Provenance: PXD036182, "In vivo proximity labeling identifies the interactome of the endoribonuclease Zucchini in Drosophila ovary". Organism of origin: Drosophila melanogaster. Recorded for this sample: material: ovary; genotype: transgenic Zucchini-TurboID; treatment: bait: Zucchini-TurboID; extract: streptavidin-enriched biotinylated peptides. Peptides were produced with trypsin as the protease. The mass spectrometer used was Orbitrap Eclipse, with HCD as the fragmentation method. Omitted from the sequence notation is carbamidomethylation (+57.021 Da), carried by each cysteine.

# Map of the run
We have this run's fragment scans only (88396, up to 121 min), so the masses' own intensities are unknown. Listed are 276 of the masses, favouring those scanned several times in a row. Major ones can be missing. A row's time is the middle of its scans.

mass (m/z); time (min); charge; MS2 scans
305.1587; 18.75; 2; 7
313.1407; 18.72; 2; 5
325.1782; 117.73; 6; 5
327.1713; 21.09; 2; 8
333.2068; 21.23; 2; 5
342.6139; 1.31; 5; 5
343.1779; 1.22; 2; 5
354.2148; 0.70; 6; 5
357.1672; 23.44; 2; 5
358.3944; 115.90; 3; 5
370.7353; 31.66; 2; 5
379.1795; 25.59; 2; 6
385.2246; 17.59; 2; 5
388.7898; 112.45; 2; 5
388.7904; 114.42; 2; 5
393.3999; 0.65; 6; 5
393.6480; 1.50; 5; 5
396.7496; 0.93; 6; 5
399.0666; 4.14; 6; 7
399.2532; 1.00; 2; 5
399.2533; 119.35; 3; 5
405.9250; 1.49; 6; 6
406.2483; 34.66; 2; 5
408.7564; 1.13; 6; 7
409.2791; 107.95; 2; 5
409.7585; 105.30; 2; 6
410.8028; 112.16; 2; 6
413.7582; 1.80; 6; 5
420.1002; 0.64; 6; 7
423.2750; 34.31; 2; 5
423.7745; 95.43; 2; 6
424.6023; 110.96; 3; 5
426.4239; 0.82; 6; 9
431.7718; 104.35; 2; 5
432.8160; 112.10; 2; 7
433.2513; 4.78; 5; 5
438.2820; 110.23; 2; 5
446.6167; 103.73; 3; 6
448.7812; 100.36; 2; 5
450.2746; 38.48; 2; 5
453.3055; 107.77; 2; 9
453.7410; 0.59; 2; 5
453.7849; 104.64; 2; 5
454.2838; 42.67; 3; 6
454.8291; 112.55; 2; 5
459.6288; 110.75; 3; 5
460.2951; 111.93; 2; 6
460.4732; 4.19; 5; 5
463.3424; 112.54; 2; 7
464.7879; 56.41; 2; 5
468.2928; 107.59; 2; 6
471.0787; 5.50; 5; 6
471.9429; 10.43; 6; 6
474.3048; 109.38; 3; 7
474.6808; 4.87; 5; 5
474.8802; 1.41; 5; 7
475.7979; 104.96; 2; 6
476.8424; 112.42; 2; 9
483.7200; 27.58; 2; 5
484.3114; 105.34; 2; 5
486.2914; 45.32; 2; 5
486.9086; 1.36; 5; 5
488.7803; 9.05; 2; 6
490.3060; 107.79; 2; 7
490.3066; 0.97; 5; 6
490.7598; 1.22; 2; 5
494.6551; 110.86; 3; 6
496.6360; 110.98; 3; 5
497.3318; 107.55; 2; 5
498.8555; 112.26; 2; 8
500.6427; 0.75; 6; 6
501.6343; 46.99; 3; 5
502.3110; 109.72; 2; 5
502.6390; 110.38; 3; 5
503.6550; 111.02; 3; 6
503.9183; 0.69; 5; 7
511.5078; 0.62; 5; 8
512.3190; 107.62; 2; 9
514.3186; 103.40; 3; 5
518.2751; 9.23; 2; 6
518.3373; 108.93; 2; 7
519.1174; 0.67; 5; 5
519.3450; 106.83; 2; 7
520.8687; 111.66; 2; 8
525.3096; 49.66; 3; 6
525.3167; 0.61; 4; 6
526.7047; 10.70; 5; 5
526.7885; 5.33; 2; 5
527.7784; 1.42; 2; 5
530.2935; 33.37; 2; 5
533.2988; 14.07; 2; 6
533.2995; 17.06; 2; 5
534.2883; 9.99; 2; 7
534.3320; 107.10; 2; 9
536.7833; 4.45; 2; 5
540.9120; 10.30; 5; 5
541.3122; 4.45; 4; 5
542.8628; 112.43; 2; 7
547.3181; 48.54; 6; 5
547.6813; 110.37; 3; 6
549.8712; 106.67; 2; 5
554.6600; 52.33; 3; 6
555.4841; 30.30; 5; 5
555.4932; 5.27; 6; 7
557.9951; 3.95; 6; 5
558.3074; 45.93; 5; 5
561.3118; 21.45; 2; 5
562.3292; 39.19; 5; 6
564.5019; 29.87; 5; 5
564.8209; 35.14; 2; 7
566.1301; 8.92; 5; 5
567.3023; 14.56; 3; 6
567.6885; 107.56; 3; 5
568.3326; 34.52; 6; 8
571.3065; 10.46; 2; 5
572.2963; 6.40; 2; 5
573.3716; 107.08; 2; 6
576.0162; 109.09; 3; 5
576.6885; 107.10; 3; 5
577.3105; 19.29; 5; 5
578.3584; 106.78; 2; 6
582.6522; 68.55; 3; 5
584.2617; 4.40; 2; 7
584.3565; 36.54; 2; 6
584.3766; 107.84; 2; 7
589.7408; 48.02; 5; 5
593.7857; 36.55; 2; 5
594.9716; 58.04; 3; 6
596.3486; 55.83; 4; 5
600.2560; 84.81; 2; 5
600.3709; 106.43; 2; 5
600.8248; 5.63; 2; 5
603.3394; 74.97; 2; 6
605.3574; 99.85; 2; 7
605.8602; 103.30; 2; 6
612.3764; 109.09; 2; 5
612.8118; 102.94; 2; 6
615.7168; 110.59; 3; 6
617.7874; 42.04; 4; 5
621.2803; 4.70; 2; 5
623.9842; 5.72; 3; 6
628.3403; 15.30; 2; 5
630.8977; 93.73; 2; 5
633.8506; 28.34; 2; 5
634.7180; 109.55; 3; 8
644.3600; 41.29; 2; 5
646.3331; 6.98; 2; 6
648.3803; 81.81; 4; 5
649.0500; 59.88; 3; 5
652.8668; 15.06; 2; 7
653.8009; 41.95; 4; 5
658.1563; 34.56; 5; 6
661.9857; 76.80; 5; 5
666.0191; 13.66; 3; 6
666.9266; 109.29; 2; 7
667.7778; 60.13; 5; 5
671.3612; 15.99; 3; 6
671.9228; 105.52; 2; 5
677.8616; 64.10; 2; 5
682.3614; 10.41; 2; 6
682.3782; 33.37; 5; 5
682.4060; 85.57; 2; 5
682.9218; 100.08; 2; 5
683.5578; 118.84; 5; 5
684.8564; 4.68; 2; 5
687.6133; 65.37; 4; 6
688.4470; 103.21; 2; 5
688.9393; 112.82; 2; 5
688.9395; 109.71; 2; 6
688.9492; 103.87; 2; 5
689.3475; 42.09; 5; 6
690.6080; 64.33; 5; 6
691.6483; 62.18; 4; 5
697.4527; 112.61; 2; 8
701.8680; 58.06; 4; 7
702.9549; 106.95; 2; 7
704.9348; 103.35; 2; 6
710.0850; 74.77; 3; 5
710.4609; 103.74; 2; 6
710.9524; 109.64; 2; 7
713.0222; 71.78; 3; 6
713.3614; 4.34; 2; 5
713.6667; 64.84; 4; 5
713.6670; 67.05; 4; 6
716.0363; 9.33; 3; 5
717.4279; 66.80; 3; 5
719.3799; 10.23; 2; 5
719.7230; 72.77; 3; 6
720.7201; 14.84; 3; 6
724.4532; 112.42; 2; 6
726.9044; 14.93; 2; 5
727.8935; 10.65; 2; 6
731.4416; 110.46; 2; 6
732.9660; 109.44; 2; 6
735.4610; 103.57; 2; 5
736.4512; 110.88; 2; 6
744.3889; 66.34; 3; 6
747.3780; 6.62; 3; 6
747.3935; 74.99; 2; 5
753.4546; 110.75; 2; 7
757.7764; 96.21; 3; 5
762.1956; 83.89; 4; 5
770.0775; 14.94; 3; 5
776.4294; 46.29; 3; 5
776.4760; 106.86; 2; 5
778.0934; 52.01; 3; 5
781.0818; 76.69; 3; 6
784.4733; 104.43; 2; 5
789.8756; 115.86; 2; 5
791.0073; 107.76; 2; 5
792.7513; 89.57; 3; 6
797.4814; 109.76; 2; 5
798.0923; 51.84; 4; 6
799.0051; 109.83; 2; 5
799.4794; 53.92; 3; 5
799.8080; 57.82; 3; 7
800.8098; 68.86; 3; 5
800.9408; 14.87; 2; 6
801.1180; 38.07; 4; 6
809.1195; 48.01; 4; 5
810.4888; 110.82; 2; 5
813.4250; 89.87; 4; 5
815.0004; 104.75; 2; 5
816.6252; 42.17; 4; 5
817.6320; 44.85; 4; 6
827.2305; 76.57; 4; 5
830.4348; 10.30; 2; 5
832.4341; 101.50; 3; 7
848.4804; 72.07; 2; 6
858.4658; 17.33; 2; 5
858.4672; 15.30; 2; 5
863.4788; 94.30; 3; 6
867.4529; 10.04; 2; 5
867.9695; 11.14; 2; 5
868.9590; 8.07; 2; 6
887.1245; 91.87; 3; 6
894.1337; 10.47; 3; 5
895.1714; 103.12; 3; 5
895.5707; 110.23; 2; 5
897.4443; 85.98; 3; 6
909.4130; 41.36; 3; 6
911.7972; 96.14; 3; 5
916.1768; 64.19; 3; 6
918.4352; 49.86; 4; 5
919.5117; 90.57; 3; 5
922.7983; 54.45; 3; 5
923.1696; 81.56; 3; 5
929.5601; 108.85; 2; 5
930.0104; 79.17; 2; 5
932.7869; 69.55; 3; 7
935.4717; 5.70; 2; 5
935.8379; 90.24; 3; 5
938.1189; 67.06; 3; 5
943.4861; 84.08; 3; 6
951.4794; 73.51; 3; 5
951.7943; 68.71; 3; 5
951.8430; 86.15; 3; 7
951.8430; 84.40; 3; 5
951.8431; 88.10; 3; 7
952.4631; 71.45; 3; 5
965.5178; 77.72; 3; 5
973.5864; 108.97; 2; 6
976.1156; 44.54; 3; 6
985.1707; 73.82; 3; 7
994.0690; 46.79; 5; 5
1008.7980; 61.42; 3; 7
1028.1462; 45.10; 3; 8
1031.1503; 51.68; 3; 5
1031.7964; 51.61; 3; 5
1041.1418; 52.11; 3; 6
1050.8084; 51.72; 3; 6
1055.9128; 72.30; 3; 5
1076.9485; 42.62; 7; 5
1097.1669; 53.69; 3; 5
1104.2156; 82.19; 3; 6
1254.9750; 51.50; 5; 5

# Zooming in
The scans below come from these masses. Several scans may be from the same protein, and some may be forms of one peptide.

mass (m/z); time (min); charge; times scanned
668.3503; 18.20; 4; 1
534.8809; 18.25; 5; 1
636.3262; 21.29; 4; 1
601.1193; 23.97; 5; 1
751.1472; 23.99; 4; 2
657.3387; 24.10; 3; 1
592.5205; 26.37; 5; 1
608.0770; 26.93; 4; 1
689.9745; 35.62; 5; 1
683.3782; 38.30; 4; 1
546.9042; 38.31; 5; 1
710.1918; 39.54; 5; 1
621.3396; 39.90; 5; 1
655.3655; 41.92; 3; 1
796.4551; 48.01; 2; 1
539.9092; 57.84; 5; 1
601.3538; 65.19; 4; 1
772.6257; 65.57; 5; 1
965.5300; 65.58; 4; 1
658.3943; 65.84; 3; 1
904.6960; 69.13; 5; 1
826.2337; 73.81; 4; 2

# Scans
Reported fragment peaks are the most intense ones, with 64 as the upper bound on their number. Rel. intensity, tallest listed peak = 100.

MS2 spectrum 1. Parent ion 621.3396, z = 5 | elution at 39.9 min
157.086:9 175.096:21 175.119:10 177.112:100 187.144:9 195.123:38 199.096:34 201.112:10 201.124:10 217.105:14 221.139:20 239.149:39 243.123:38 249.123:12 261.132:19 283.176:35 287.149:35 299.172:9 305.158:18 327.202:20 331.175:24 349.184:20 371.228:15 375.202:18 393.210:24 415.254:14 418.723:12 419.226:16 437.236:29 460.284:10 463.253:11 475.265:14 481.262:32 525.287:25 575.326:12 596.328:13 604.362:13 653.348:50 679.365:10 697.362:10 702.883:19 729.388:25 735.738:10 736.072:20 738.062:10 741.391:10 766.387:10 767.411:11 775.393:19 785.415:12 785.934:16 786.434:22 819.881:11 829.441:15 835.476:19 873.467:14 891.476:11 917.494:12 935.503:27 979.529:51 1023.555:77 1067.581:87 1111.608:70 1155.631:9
Assigned peaks: y1 175.119; b7^2+ 418.723; b8^2+ 475.265; y5 575.326; b10^2+ 596.328; b11^2+ 653.348; b12^2+ 702.883; y12^2+ 729.388; y13^2+ 785.934; y13^2+ isotope 786.434; y7 835.476
Assignment: ESRIVNHLIENVQLTETYKFIGNTKR
Confidence: 0.90

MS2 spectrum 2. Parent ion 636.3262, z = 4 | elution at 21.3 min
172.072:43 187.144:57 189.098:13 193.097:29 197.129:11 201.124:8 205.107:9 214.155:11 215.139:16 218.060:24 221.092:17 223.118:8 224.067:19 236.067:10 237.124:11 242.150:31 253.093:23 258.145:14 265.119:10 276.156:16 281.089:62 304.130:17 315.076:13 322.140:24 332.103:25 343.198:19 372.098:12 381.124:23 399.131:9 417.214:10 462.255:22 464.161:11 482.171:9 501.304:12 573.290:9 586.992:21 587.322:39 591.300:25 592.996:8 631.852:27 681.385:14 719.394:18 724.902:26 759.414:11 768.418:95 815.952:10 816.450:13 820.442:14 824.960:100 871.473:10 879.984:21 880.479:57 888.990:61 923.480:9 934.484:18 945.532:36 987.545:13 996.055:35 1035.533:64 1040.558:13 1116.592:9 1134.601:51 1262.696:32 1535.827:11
Assigned peaks: b2 172.072; internal TL-28 187.144; internal GY-28 193.097; internal TL-18 197.129; internal LS 201.124; internal LQ-28 214.155; internal TL 215.139; internal CG 218.060; internal GY 221.092; y4-17^2+ 223.118; internal YT-28 237.124; internal LQ 242.150; y2-18 258.145; internal YT 265.119; y2 276.156; internal GYT-18 304.130; b3-17 315.076; internal GYT 322.140; b3 332.103; internal TLQ 343.198; b4-17 372.098; internal CGY 381.124; y4 462.255; internal CGYT 482.171; y5-18 573.290; y5 591.300; y16^3+ 592.996; y11^2+ 631.852; y12^2+ 681.385; y6 719.394; y13^2+ 724.902; y14-18^2+ 759.414; y14^2+ 768.418; y15-18^2+ 815.952; y15-17^2+ 816.450; y7 820.442; y15^2+ 824.960; y16-18^2+ 879.984; y16-17^2+ 880.479; y16^2+ 888.990; y8 934.484; y17^2+ 945.532; y18-17^2+ 987.545; y18^2+ 996.055; y9 1035.533; y10-18 1116.592; y10 1134.601; y11 1262.696; y14 1535.827
Assignment: GNCGYTLQLSSVKVTNTKESVEK
Confidence: 0.99

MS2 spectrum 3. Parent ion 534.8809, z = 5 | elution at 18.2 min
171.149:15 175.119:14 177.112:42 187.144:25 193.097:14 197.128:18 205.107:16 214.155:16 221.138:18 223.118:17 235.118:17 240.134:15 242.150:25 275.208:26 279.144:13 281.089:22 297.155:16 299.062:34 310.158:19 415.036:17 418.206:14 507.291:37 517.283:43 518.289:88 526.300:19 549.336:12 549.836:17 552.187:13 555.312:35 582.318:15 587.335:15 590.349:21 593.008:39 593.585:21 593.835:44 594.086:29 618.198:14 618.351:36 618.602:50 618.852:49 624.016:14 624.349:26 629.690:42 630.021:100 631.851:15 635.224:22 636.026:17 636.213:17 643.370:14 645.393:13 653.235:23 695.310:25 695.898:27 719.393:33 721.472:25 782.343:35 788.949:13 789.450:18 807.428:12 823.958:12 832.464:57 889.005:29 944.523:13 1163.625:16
Relative to scan 2, the neutral mass is about 128.09 Da heavier. Moved by the same mass, divided by the ion's charge: that scan's y4 to 590.349 (y5 here), y5 to 719.393 (y6 here), y9 to 1163.625 (y10 here), y11^2+ to 695.898 (y12^2+ here), y13^2+ to 788.949 (y14^2+ here).
Assigned peaks: y2 275.208; y14^3+ 526.300; b5 552.187; y15^3+ 555.312; y10^2+ 582.318; y5 590.349; y16^3+ 593.008; y11^2+ 631.851; b6-18 635.224; b6-17 636.213; b6 653.235; y12^2+ 695.898; y6 719.393; y14^2+ 788.949; y14^2+ isotope 789.450; y15-17^2+ 823.958; y15^2+ 832.464; y16^2+ 889.005; y17-17^2+ 944.523; y10 1163.625
Assignment: GNCGYTLQLSSVKVTNTKESVEKK
Confidence: 0.90

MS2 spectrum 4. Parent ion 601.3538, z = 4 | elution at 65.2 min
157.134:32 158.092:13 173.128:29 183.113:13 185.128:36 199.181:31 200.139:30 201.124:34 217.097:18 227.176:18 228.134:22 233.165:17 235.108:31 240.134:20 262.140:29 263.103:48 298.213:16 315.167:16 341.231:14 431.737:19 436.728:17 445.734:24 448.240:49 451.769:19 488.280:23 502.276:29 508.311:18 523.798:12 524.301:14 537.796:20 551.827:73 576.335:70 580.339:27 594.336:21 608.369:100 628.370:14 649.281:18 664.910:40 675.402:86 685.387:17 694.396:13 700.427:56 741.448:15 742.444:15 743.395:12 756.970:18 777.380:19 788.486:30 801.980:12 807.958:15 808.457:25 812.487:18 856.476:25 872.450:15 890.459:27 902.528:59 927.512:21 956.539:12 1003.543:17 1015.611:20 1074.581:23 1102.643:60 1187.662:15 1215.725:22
Assigned peaks: internal LA-28 157.134; internal LS-28 173.128; internal LS-18 183.113; internal LA 185.128; internal LL-28 199.181; internal LN-28 200.139; internal LS 201.124; internal LL 227.176; internal LN 228.134; a2 235.108; y2 262.140; b2 263.103; internal LLA 298.213; internal SLN 315.167; b7-18^2+ 436.728; b7^2+ 445.734; y4 448.240; y8^2+ 451.769; b8^2+ 502.276; y9^2+ 508.311; b9^2+ 537.796; y10^2+ 551.827; y5 576.335; b10^2+ 594.336; y11^2+ 608.369; b5 649.281; y12^2+ 664.910; y6 675.402; b12-18^2+ 685.387; b12^2+ 694.396; y13^2+ 700.427; y14^2+ 756.970; b6 777.380; y7 788.486; b14^2+ 807.958; b14^2+ isotope 808.457; b7-18 872.450; b7 890.459; y8 902.528; b8 1003.543; y9 1015.611; b9 1074.581; y10 1102.643; b10 1187.662; y11 1215.725
Assignment: FDEKEKLLAILSLNIVKSVDK
Confidence: 0.99

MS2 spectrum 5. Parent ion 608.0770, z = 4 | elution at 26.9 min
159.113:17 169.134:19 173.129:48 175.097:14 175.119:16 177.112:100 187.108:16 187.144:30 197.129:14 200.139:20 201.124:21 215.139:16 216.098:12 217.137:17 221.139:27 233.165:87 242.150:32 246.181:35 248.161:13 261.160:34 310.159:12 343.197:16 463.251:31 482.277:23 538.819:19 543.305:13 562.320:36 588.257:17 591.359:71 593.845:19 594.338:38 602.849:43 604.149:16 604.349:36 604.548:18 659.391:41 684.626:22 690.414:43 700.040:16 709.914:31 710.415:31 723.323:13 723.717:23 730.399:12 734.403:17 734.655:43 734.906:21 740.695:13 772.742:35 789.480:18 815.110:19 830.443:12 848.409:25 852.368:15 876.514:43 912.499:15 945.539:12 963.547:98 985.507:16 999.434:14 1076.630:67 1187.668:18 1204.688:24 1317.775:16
Assigned peaks: internal SV-28 159.113; internal LS-28 173.129; internal SV 187.108; internal TL-28 187.144; internal TL-18 197.129; internal AK 200.139; internal LS 201.124; internal TL 215.139; internal TN 216.098; a2 233.165; internal LQ 242.150; y2 248.161; b2 261.160; internal TLQ 343.197; y4 463.251; y9^2+ 482.277; y10^2+ 538.819; y5 562.320; y11-18^2+ 593.845; y11-17^2+ 594.338; y11^2+ 602.849; y12^2+ 659.391; y6 690.414; y19^3+ 700.040; y13^2+ 709.914; y13^2+ isotope 710.415; y20^3+ 723.717; y21^3+ 772.742; y7 789.480; b8 848.409; y8 876.514; y9-18 945.539; y9 963.547; y18^2+ 985.507; y10 1076.630; y11-17 1187.668; y11 1204.688; y12 1317.775
Assignment: IFAKGNCGYTLQLSSVKVTNTK
Confidence: 0.99

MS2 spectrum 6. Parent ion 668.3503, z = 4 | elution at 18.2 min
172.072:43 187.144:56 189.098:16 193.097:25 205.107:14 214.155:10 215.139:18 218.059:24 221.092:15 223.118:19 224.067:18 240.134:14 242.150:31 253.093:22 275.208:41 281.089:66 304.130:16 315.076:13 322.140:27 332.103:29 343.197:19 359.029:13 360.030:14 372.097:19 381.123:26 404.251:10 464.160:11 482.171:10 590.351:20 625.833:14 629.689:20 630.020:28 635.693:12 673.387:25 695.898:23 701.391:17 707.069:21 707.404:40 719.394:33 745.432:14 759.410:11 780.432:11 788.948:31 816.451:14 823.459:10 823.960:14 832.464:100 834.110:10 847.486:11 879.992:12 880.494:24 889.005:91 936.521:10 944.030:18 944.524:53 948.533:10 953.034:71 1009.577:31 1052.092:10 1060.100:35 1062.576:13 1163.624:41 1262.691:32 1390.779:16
The same neutral mass as scan 3, in a different charge state and at about the same time. The peaks in common include scan 3's y2, y5, y6, y10, y12^2+, y14^2+, y15^2+ and y16^2+.
Assigned peaks: b2 172.072; internal TL-28 187.144; internal GY-28 193.097; internal LQ-28 214.155; internal TL 215.139; internal CG 218.059; internal GY 221.092; internal LQ 242.150; y2 275.208; internal GYT-18 304.130; b3-17 315.076; internal GYT 322.140; b3 332.103; internal TLQ 343.197; b4-17 372.097; internal CGY 381.123; y3 404.251; internal CGYT 482.171; y5 590.351; y17^3+ 635.693; y18^3+ 673.387; y12^2+ 695.898; y19^3+ 707.069; y19^3+ isotope 707.404; y6 719.394; y13^2+ 745.432; y21^3+ 780.432; y14^2+ 788.948; y15-18^2+ 823.459; y15-18^2+ isotope 823.960; y15^2+ 832.464; y7 847.486; y16-18^2+ 879.992; y16-17^2+ 880.494; y16^2+ 889.005; y17-18^2+ 944.030; y17-17^2+ 944.524; y8 948.533; y17^2+ 953.034; y18^2+ 1009.577; y19^2+ 1060.100; y9 1062.576; y10 1163.624; y11 1262.691; y12 1390.779
Assignment: GNCGYTLQLSSVKVTNTKESVEKK
Confidence: 0.99

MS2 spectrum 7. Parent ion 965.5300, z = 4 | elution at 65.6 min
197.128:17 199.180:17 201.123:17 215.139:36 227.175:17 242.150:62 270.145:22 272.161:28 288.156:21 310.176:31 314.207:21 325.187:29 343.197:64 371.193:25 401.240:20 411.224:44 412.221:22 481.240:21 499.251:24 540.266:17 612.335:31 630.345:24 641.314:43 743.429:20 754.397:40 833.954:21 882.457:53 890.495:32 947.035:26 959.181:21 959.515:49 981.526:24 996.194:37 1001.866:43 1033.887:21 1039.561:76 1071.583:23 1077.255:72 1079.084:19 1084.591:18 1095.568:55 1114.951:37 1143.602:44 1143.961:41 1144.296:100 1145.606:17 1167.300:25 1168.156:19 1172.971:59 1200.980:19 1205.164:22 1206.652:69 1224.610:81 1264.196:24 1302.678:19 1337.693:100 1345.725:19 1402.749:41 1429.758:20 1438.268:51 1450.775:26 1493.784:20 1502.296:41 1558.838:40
Assigned peaks: internal IT-18 197.128; internal LL-28 199.180; internal SL 201.123; internal IT 215.139; internal LL 227.175; b3 242.150; internal SSL-18 270.145; internal GIT 272.161; internal SSL 288.156; y2 310.176; internal SLL 314.207; b4-18 325.187; b4 343.197; internal SSLL 401.240; y3 411.224; b5-18 412.221; b6-18 499.251; y4 540.266; b7-18 612.335; b7 630.345; y5 641.314; b8 743.429; y6 754.397; y7 882.457; y24^3+ 959.181; y24^3+ isotope 959.515; y8 981.526; y25^3+ 1001.866; y26^3+ 1039.561; y27^3+ 1077.255; y18^2+ 1079.084; y9 1095.568; y28^3+ 1114.951; y19^2+ 1143.602; y29^3+ 1143.961; y29^3+ isotope 1144.296; y30^3+ 1172.971; b22^2+ 1205.164; y31^3+ 1206.652; y10 1224.610; y21^2+ 1264.196; y11 1337.693; y22^2+ 1345.725; y23^2+ 1402.749; y24-17^2+ 1429.758; y24^2+ 1438.268; y12 1450.775; y25-17^2+ 1493.784; y25^2+ 1502.296; y26^2+ 1558.838
Assignment: AGITSSLLLQANYIKESRIVNHLIENVQLTETYK
Confidence: 0.99

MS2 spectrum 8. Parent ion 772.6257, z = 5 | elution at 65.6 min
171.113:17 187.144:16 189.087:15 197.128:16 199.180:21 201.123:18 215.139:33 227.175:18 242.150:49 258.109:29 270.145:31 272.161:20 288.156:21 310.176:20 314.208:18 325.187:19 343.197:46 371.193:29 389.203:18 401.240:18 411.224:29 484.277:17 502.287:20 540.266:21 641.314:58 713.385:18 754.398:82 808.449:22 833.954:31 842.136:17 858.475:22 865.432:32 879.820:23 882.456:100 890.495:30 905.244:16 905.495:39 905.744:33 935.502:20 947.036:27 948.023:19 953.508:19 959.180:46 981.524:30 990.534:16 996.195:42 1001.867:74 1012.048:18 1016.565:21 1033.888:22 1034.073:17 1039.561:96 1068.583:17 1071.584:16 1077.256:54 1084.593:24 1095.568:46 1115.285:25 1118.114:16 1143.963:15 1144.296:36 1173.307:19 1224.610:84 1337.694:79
The same neutral mass as scan 7, in a different charge state and at about the same time. The peaks in common include that scan's y9, y10, y11, y24^3+, y25^3+, y26^3+, y27^3+ and y29^3+.
Assigned peaks: internal GI 171.113; internal IT-28 187.144; internal TS 189.087; internal IT-18 197.128; internal LL-28 199.180; internal SL 201.123; internal IT 215.139; internal LL 227.175; b3 242.150; internal SSL-18 270.145; internal GIT 272.161; internal SSL 288.156; y2 310.176; internal SLL 314.208; b4-18 325.187; b4 343.197; internal ITSS 389.203; internal SSLL 401.240; y3 411.224; y4 540.266; y5 641.314; y6 754.398; y7-17 865.432; y7 882.456; y23^3+ 935.502; y24^3+ 959.180; y8 981.524; y25^3+ 1001.867; y26^3+ 1039.561; y27^3+ 1077.256; y9 1095.568; y29^3+ 1143.963; y29^3+ isotope 1144.296; y10 1224.610; y11 1337.694
Assignment: AGITSSLLLQANYIKESRIVNHLIENVQLTETYK
Confidence: 0.99

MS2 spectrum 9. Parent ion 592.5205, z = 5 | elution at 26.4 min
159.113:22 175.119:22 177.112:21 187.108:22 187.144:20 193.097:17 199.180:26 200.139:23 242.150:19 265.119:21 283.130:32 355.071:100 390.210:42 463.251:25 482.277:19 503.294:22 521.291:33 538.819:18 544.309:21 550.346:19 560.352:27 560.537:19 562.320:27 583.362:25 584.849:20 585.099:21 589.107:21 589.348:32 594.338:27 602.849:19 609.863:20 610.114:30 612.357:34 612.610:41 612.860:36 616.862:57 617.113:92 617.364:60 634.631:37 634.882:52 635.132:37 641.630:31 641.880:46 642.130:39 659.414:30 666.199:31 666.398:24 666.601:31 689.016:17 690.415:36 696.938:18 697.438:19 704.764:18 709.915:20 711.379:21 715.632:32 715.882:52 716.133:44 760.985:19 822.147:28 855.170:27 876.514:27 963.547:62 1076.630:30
Compared with scan 5, this peptide measures about 529.29 Da heavier. Shared peaks include scan 5's y6, y8, y9, y9^2+, y10, y10^2+, y11^2+ and y13^2+.
Assigned peaks: a2 159.113; b2 187.108; y4 463.251; y9^2+ 482.277; y10^2+ 538.819; y5-18 544.309; y5 562.320; y11-17^2+ 594.338; y11^2+ 602.849; y6 690.415; y13^2+ 709.915; y8 876.514; y9 963.547; y10 1076.630
Assignment: VSGSAKIFAKGNCGYTLQLSSVKVTNTK
Confidence: 0.90

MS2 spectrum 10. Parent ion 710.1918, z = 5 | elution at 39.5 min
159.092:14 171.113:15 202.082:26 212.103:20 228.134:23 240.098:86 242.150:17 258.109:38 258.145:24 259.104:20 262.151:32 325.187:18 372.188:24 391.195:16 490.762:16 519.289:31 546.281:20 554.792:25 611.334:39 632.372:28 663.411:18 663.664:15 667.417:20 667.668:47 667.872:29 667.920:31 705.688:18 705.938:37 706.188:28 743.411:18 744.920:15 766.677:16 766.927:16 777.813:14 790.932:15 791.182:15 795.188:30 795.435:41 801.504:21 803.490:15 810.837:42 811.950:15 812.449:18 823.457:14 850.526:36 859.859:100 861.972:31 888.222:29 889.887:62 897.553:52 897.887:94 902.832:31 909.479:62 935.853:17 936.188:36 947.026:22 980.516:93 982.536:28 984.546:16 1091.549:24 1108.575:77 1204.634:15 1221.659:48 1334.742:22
Assigned peaks: internal GL 171.113; internal NS 202.082; internal IN 228.134; b2-18 240.098; internal QI 242.150; b2 258.109; internal EK 258.145; internal NSG 259.104; y2 262.151; internal NEK 372.188; y3 391.195; y8^2+ 490.762; y4 519.289; y9-17^2+ 546.281; y9^2+ 554.792; y10^2+ 611.334; y5 632.372; y11^2+ 667.872; y6 795.435; y15^2+ 861.972; y25^3+ 902.832; y7 909.479; y26^3+ 935.853; y26^3+ isotope 936.188; y17^2+ 947.026; y8 980.516; y18^2+ 982.536; y9-17 1091.549; y9 1108.575; y10-17 1204.634; y10 1221.659; y11 1334.742
Assignment: EQINSGLVSGKVNEKAGITSSLLLQANYIKESR
Confidence: 0.99

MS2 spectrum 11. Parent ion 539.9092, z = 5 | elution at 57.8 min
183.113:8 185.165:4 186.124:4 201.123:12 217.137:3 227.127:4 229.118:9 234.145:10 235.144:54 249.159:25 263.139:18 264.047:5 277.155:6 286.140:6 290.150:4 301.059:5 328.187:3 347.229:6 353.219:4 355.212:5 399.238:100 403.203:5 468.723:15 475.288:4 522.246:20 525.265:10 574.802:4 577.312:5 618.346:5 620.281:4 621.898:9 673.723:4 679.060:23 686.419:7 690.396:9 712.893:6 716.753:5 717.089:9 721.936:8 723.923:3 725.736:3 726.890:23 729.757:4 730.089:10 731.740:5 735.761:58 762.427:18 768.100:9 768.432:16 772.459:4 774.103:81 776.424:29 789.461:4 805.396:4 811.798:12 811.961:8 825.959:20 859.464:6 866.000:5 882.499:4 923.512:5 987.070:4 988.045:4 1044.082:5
Assigned peaks: y2 234.145; a2 235.144; b2 263.139; internal LDG 286.140; y3 347.229; y4 475.288; y11^2+ 621.898; y18^3+ 679.060; y12^2+ 686.419; y19^3+ 716.753; y19^3+ isotope 717.089; y13^2+ 721.936; y20^3+ 735.761; y14^2+ 772.459; y21^3+ 774.103; y22^3+ 811.798
Assignment: VYLDGLFRTSTAESARVILKQLSK
Confidence: 0.99

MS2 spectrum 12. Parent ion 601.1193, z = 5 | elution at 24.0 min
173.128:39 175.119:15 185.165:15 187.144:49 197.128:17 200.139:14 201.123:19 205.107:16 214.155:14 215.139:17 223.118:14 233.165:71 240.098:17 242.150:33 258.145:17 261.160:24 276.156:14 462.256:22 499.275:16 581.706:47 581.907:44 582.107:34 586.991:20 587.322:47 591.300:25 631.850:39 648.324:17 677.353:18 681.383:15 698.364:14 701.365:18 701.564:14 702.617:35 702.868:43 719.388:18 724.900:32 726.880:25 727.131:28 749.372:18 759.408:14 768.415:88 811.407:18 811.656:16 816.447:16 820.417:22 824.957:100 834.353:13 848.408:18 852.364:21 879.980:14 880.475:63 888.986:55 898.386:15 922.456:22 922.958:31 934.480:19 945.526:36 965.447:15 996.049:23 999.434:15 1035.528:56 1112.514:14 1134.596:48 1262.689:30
Compared with scan 2, the neutral mass is about 459.28 Da heavier. Recurring here: scan 2's y11^2+, y12^2+, y13^2+, y14^2+, y15^2+, y16^2+, y17^2+ and y18^2+.
Assigned peaks: internal LS-28 173.128; internal TL-28 187.144; internal TL-18 197.128; internal AK 200.139; internal LS 201.123; internal LQ-28 214.155; internal TL 215.139; y4-17^2+ 223.118; a2 233.165; internal LQ 242.150; y2-18 258.145; b2 261.160; y2 276.156; y4 462.256; y5 591.300; y11^2+ 631.850; y12^2+ 681.383; y6 719.388; y13^2+ 724.900; y14-18^2+ 759.408; y14^2+ 768.415; y15-17^2+ 816.447; y15^2+ 824.957; b8 848.408; y16-18^2+ 879.980; y16-17^2+ 880.475; y16^2+ 888.986; y8 934.480; y17^2+ 945.526; y18^2+ 996.049; y9 1035.528; b10 1112.514; y10 1134.596; y11 1262.689
Assignment: IFAKGNCGYTLQLSSVKVTNTKESVEK
Confidence: 0.99

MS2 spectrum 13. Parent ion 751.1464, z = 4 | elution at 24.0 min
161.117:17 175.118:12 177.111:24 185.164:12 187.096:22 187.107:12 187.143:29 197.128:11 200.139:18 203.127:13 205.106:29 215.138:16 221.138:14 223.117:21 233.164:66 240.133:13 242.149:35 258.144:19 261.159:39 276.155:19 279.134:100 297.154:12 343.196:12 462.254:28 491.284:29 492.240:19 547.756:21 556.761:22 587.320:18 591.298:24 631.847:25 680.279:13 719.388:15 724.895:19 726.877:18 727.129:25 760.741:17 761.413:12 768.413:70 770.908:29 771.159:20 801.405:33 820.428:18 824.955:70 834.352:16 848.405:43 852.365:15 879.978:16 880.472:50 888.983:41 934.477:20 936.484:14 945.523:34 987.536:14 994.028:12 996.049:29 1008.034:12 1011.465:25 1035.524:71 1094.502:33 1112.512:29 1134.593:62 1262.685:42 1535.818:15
The same neutral mass as scan 12, in a different charge state and at about the same time. Recurring here: that scan's y11, y11^2+, y13^2+, y14^2+, y15^2+, y16^2+, y17^2+ and y18^2+.
Assigned peaks: internal SV 187.107; internal TL-28 187.143; internal TL-18 197.128; internal AK 200.139; internal TL 215.138; y4-17^2+ 223.117; a2 233.164; internal LQ 242.149; y2-18 258.144; b2 261.159; y2 276.155; internal TLQ 343.196; y4 462.254; b10-18^2+ 547.756; b10^2+ 556.761; y5 591.298; y11^2+ 631.847; y6 719.388; y13^2+ 724.895; y14^2+ 768.413; y15^2+ 824.955; b8 848.405; y16-18^2+ 879.978; y16-17^2+ 880.472; y16^2+ 888.983; y8 934.477; y17^2+ 945.523; y18-17^2+ 987.536; y18^2+ 996.049; b9 1011.465; y9 1035.524; b10-18 1094.502; b10 1112.512; y10 1134.593; y11 1262.685; y14 1535.818
Assignment: IFAKGNCGYTLQLSSVKVTNTKESVEK
Confidence: 0.99

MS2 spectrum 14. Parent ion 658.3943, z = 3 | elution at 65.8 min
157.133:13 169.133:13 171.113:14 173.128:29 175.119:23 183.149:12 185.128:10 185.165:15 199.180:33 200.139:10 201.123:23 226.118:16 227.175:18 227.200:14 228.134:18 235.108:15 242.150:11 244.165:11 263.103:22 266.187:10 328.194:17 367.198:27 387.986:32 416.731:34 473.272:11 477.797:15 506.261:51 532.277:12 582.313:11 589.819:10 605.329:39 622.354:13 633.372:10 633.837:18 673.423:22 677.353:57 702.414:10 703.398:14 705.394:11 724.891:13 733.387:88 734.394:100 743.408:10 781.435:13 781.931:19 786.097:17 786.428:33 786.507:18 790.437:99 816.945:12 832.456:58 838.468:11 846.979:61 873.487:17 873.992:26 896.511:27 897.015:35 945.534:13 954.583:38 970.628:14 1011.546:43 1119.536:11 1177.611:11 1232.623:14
Against scan 4, this peptide measures about 429.23 Da lighter. Recurring here: scan 4's b2. Moved by the same mass: that scan's y10 to 673.423 (y6 here), y11 to 786.507 (y7 here).
Assigned peaks: a2 235.108; b2 263.103; y6 673.423; y7 786.507; y9 970.628
Assignment: FDEKEKLLAILSLNIVK
Confidence: 0.90

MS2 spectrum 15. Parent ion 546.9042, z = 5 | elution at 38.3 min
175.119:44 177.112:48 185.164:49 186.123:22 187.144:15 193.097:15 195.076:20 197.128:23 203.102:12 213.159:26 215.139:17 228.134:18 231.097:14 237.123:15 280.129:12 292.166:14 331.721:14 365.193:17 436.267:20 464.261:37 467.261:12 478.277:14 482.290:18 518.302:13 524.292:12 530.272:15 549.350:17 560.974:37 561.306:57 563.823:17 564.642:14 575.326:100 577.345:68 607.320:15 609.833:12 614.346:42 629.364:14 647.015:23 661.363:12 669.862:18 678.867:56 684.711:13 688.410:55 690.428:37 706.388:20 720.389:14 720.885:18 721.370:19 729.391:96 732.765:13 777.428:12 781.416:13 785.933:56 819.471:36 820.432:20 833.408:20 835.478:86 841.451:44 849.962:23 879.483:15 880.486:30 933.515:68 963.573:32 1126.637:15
Against scan 1, the neutral mass is about 372.18 Da lighter. The peaks in common include scan 1's y1, y5, y7, y12^2+ and y13^2+. Shifted by that mass, divided by the ion's charge: that scan's b11^2+ to 467.261 (b8^2+ here).
Assigned peaks: y1 175.119; a2 185.164; internal LT-28 187.144; internal LT-18 197.128; internal TE-28 203.102; b2 213.159; internal LT 215.139; internal VQ 228.134; internal TE 231.097; internal YK 292.166; internal NHL 365.193; a4 436.267; b4 464.261; b8^2+ 467.261; internal NHLI 478.277; y8^2+ 482.290; y4 518.302; y13^3+ 524.292; a5 549.350; y9^2+ 563.823; y5 575.326; b5 577.345; y10^2+ 614.346; y11-18^2+ 669.862; y11^2+ 678.867; y6 688.410; b6 690.428; y12-18^2+ 720.389; y12-18^2+ isotope 720.885; y12^2+ 729.391; y13^2+ 785.933; b7 819.471; y7 835.478; y14-17^2+ 841.451; y14^2+ 849.962; b8 933.515; y8 963.573; y9 1126.637
Assignment: IVNHLIENVQLTETYKFIGNTKR
Confidence: 0.99

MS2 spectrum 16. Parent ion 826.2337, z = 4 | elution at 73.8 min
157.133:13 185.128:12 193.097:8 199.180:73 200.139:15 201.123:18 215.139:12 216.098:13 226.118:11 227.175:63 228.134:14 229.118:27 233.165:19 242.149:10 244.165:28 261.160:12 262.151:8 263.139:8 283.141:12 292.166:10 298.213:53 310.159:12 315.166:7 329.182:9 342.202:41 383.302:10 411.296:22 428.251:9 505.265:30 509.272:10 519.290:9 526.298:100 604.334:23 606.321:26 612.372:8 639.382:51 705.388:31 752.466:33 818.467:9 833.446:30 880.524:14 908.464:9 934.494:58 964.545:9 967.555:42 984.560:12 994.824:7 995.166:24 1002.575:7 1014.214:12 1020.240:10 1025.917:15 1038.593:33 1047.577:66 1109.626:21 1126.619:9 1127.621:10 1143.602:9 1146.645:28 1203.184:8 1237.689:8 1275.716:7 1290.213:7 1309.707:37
Assigned peaks: internal LA-28 157.133; internal LA 185.128; a2 199.180; internal LN-28 200.139; internal LS 201.123; internal TL 215.139; internal SQ 216.098; b2 227.175; internal LN 228.134; internal QL 242.149; y2 244.165; internal PNA 283.141; b3 298.213; internal SLN 315.166; internal TLN 329.182; a4 383.302; b4 411.296; internal LSLN 428.251; y5-17 509.272; y5 526.298; y6 639.382; y7 752.466; y8 880.524; y27^3+ 964.545; y9 967.555; y29^3+ 1025.917; y10 1038.593; y11 1109.626; y21^2+ 1126.619; b23-17^2+ 1203.184; y12 1237.689; b24^2+ 1275.716
Assignment: LLAILSLNIVKSVDKETLNQAASQLLPNAPK
Confidence: 0.90
Likely also present: DLIYVLTQVSSAVSR (2+, m/z 825.96): b2 229.118; y2 262.151; b3 342.202; b4 505.265; y5 519.290; b5 604.334; y6 606.321; y7 705.388; b7 818.467; y8 833.446; y9 934.494; y10 1047.577; y11 1146.645; y12 1309.707

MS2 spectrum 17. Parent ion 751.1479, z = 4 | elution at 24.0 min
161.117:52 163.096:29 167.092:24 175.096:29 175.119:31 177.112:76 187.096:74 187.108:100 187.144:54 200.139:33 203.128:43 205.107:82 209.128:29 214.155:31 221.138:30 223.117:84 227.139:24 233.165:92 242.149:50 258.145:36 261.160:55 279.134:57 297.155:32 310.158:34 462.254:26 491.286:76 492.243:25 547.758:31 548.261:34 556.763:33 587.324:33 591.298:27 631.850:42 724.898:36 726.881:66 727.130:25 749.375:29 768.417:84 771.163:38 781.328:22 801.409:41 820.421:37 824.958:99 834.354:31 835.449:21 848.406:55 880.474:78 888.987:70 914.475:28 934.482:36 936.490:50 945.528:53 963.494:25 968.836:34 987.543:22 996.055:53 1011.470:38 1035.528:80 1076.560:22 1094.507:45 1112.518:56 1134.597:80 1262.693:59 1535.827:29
The same neutral mass as scan 12, in a different charge state and at about the same time. The peaks in common include scan 12's y11, y11^2+, y13^2+, y14^2+, y15^2+, y16^2+, y17^2+ and y18^2+.
Assigned peaks: internal SV 187.108; internal AK 200.139; internal LQ-28 214.155; y4-17^2+ 223.117; a2 233.165; internal LQ 242.149; y2-18 258.145; b2 261.160; y4 462.254; b10-18^2+ 547.758; b10-18^2+ isotope 548.261; b10^2+ 556.763; y5 591.298; y11^2+ 631.850; y13^2+ 724.898; y14^2+ 768.417; y15^2+ 824.958; b8 848.406; y16-17^2+ 880.474; y16^2+ 888.987; y25^3+ 914.475; y8 934.482; y17^2+ 945.528; y26^3+ 963.494; y18-17^2+ 987.543; y18^2+ 996.055; b9 1011.470; y9 1035.528; b10-18 1094.507; b10 1112.518; y10 1134.597; y11 1262.693; y14 1535.827
Assignment: IFAKGNCGYTLQLSSVKVTNTKESVEK
Confidence: 0.99

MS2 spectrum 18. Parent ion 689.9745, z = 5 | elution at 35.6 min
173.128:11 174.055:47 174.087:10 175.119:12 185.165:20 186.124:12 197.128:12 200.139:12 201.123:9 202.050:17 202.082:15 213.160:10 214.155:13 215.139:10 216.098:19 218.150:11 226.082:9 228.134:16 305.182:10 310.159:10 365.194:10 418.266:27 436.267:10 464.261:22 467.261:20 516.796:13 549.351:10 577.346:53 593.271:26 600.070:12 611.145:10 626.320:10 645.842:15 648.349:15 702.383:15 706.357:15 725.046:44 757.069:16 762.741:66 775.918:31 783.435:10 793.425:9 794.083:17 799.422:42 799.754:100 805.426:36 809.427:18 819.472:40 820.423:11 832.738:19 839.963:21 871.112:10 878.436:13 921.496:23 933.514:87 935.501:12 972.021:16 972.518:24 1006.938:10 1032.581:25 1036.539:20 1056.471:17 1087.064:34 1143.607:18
Compared with scan 15, this peptide measures about 715.35 Da heavier. Recurring here: that scan's b2, b4, b5, b7, b8 and b8^2+. Moved by the same mass, divided by the ion's charge: scan 15's y8^2+ to 839.963 (y15^2+ here), y9^2+ to 921.496 (y16^2+ here), y10^2+ to 972.021 (y17^2+ here), y11^2+ to 1036.539 (y18^2+ here), y12^2+ to 1087.064 (y19^2+ here).
Assigned peaks: internal NS-28 174.087; a2 185.165; internal LT-18 197.128; y2-18 200.139; y2-17 201.123; internal NS 202.082; b2 213.160; internal LT 215.139; internal NT 216.098; y2 218.150; internal VQ 228.134; y3 305.182; internal NHL 365.194; y4 418.266; a4 436.267; b4 464.261; b8^2+ 467.261; b9^2+ 516.796; a5 549.351; b5 577.346; y12^2+ 645.842; y17^3+ 648.349; y13^2+ 702.383; y19^3+ 725.046; y20^3+ 762.741; y14^2+ 775.918; y21^3+ 805.426; b7 819.472; y15^2+ 839.963; y16^2+ 921.496; b8 933.514; y17^2+ 972.021; y17^2+ isotope 972.518; b9 1032.581; y18^2+ 1036.539; y19^2+ 1087.064; y20^2+ 1143.607
Assignment: IVNHLIENVQLTETYKFIGNTKRNSDISAK
Confidence: 0.99

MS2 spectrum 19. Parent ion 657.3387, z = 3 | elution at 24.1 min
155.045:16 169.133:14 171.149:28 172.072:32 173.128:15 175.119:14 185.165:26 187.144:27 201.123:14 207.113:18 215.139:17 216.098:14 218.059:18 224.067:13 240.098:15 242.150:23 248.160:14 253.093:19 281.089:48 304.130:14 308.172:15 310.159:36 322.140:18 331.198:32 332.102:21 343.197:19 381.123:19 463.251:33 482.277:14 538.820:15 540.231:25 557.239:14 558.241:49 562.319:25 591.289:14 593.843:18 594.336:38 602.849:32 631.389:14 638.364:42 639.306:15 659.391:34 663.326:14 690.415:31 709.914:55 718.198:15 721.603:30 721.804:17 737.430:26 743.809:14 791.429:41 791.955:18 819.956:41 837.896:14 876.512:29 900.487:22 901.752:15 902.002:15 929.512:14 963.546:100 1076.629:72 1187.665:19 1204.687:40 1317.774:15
Relative to scan 5, this peptide measures about 459.28 Da lighter. Shared peaks include scan 5's y9^2+, y10, y10^2+, y11, y11^2+, y12, y12^2+ and y13^2+.
Assigned peaks: b2-17 155.045; b2 172.072; internal LS-28 173.128; internal TL-28 187.144; internal LS 201.123; internal TL 215.139; internal TN 216.098; internal CG 218.059; internal LQ 242.150; y2 248.160; internal GYT-18 304.130; internal GYT 322.140; b3 332.102; internal TLQ 343.197; internal CGY 381.123; y4 463.251; y9^2+ 482.277; y10^2+ 538.820; y5 562.319; y11-18^2+ 593.843; y11-17^2+ 594.336; y11^2+ 602.849; y12^2+ 659.391; y6 690.415; y13^2+ 709.914; y15^2+ 819.956; y8 876.512; y9 963.546; y10 1076.629; y11-17 1187.665; y11 1204.687; y12 1317.774
Assignment: GNCGYTLQLSSVKVTNTK
Confidence: 0.99

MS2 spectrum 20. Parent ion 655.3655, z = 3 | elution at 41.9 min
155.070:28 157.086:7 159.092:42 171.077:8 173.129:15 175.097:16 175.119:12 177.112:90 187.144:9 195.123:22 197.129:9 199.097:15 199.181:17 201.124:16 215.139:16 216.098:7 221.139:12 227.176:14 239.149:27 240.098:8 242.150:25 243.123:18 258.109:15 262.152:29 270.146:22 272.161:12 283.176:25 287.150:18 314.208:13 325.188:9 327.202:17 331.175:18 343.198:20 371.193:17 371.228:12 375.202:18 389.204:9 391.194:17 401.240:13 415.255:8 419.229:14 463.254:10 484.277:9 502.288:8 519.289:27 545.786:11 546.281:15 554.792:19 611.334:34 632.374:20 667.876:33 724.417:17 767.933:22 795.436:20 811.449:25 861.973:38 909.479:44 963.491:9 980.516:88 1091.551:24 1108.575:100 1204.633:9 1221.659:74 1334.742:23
Against scan 10, this peptide measures about 1582.85 Da lighter. Recurring here: scan 10's y8, y9, y9^2+, y10, y10^2+, y11, y11^2+ and y15^2+.
Assigned peaks: internal SL-28 173.129; y1 175.119; internal IT-28 187.144; internal IT-18 197.129; internal LL-28 199.181; internal SL 201.124; internal IT 215.139; internal LL 227.176; b3 242.150; y2 262.152; internal GIT 272.161; internal SLL 314.208; b4-18 325.188; b4 343.198; internal IKE 371.228; internal ITSS 389.204; y3 391.194; internal SSLL 401.240; y4 519.289; y9-18^2+ 545.786; y9-17^2+ 546.281; y9^2+ 554.792; y10^2+ 611.334; y5 632.374; y11^2+ 667.876; y12^2+ 724.417; y13^2+ 767.933; y6 795.436; y14^2+ 811.449; y15^2+ 861.973; y7 909.479; y8-17 963.491; y8 980.516; y9-17 1091.551; y9 1108.575; y10-17 1204.633; y10 1221.659; y11 1334.742
Assignment: AGITSSLLLQANYIKESR
Confidence: 0.99

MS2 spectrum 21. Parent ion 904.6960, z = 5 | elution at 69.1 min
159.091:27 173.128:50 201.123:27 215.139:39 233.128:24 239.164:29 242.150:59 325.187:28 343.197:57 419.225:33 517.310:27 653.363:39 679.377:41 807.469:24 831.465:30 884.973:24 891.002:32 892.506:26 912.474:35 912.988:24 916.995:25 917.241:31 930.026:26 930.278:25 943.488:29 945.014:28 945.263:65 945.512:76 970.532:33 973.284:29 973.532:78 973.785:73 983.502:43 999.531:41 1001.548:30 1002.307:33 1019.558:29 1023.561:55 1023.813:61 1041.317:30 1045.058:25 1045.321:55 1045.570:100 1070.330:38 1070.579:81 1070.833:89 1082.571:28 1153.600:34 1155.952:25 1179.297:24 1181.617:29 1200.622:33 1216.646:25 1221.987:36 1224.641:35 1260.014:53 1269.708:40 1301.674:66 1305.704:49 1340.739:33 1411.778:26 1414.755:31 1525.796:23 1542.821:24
Against scan 8, the neutral mass is about 660.35 Da heavier. The peaks in common include that scan's b3 and b4. Shifted by that mass: scan 8's y2 to 970.532 (y8 here), y4 to 1200.622 (y10 here), y5 to 1301.674 (y11 here), y6 to 1414.755 (y12 here), y7 to 1542.821 (y13 here).
Assigned peaks: b3 242.150; b4-18 325.187; b4 343.197; y4 419.225; y6 679.377; y7 807.469; y8 970.532; b18^2+ 973.532; y17^2+ 999.531; y30^3+ 1179.297; y20^2+ 1181.617; y10 1200.622; y31^3+ 1221.987; y11 1301.674; y12 1414.755; y13-17 1525.796; y13 1542.821
Assignment: AGITSSLLLQANYIKESRIVNHLIENVQLTETYKFIGNTK
Confidence: 0.90

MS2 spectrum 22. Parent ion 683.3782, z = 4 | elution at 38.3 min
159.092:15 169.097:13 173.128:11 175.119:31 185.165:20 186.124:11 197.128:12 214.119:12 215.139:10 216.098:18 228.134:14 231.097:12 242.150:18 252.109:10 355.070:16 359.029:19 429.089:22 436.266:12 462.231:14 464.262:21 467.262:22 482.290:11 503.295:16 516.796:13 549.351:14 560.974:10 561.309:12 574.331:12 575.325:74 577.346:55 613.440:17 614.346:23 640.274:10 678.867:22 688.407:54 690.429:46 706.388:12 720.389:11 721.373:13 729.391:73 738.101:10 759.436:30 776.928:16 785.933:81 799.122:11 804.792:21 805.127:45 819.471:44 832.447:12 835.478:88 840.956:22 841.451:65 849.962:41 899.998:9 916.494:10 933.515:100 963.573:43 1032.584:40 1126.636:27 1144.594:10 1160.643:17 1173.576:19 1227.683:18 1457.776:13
The same neutral mass as scan 15, at another charge and at about the same time. Recurring here: scan 15's y8, y8^2+, y9, y10^2+, y11^2+, y12^2+, y13^2+ and y14^2+.
Assigned peaks: y1 175.119; a2 185.165; internal VN-28 186.124; internal LT-18 197.128; internal VN 214.119; internal LT 215.139; internal NT 216.098; internal VQ 228.134; internal TE 231.097; internal QL 242.150; internal NH 252.109; a4 436.266; b4 464.262; b8^2+ 467.262; y8^2+ 482.290; b9^2+ 516.796; a5 549.351; y5 575.325; b5 577.346; y10^2+ 614.346; y11^2+ 678.867; y6 688.407; b6 690.429; y12-18^2+ 720.389; y12^2+ 729.391; y13-18^2+ 776.928; y13^2+ 785.933; b7 819.471; y7 835.478; y14-18^2+ 840.956; y14-17^2+ 841.451; y14^2+ 849.962; b8-17 916.494; b8 933.515; y8 963.573; b9 1032.584; y9 1126.636; b10 1160.643; y10 1227.683; y12 1457.776
Assignment: IVNHLIENVQLTETYKFIGNTKR
Confidence: 0.99

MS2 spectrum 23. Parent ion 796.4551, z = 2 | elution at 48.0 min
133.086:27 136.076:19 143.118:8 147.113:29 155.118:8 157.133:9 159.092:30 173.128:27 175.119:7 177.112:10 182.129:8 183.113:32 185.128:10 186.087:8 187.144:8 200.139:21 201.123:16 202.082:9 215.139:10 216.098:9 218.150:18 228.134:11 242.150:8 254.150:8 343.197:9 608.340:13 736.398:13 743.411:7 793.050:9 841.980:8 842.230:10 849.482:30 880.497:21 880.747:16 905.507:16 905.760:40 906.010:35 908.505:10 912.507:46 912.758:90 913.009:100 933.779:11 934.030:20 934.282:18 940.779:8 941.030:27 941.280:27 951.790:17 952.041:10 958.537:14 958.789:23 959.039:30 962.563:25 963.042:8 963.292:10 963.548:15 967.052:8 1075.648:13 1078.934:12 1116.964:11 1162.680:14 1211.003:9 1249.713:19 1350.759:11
Compared with scan 20, this peptide measures about 372.18 Da lighter. Recurring here: scan 20's b3 and b4. Shifted by that mass: that scan's y4 to 147.113 (y1 here), y8 to 608.340 (y5 here), y9 to 736.398 (y6 here), y10 to 849.482 (y7 here), y11 to 962.563 (y8 here).
Assigned peaks: Imm-Y 136.076; y1 147.113; b3 242.150; b4 343.197; y5 608.340; y6 736.398; y7 849.482; y8 962.563; y9 1075.648; y10 1162.680; y11 1249.713; y12 1350.759
Assignment: AGITSSLLLQANYIK
Confidence: 0.99

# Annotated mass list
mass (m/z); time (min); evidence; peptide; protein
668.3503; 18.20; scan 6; GNCGYTLQLSSVKVTNTKESVEKK; apolpp
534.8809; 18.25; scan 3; GNCGYTLQLSSVKVTNTKESVEKK; apolpp
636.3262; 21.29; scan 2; GNCGYTLQLSSVKVTNTKESVEK; apolpp
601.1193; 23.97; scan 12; IFAKGNCGYTLQLSSVKVTNTKESVEK; apolpp
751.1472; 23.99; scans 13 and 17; IFAKGNCGYTLQLSSVKVTNTKESVEK; apolpp
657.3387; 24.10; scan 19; GNCGYTLQLSSVKVTNTK; apolpp
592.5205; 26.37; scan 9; VSGSAKIFAKGNCGYTLQLSSVKVTNTK; apolpp
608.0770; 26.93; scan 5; IFAKGNCGYTLQLSSVKVTNTK; apolpp
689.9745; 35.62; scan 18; IVNHLIENVQLTETYKFIGNTKRNSDISAK; apolpp
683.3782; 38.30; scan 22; IVNHLIENVQLTETYKFIGNTKR; apolpp
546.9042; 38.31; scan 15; IVNHLIENVQLTETYKFIGNTKR; apolpp
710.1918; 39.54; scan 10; EQINSGLVSGKVNEKAGITSSLLLQANYIKESR; apolpp
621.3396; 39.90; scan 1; ESRIVNHLIENVQLTETYKFIGNTKR; apolpp
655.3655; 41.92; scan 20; AGITSSLLLQANYIKESR; apolpp
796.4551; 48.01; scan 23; AGITSSLLLQANYIK; apolpp
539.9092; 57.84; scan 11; VYLDGLFRTSTAESARVILKQLSK; apolpp
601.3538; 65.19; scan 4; FDEKEKLLAILSLNIVKSVDK; apolpp
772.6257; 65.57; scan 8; AGITSSLLLQANYIKESRIVNHLIENVQLTETYK; apolpp
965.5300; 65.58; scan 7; AGITSSLLLQANYIKESRIVNHLIENVQLTETYK; apolpp
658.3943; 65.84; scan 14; FDEKEKLLAILSLNIVK; apolpp
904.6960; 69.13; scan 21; AGITSSLLLQANYIKESRIVNHLIENVQLTETYKFIGNTK; apolpp
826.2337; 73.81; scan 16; LLAILSLNIVKSVDKETLNQAASQLLPNAPK; apolpp

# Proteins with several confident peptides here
- Scans 1, 2, 3, 4, 5, 6, 7, 8, 9, 10, 11, 12, 13, 14, 15, 16, 17, 18, 19, 20, 21, 22 and 23: 18 peptides of Apolipophorins (apolpp, Q9V496). These scans cover residues 76-109, 196-258 and 356-416 of its 3351 residues.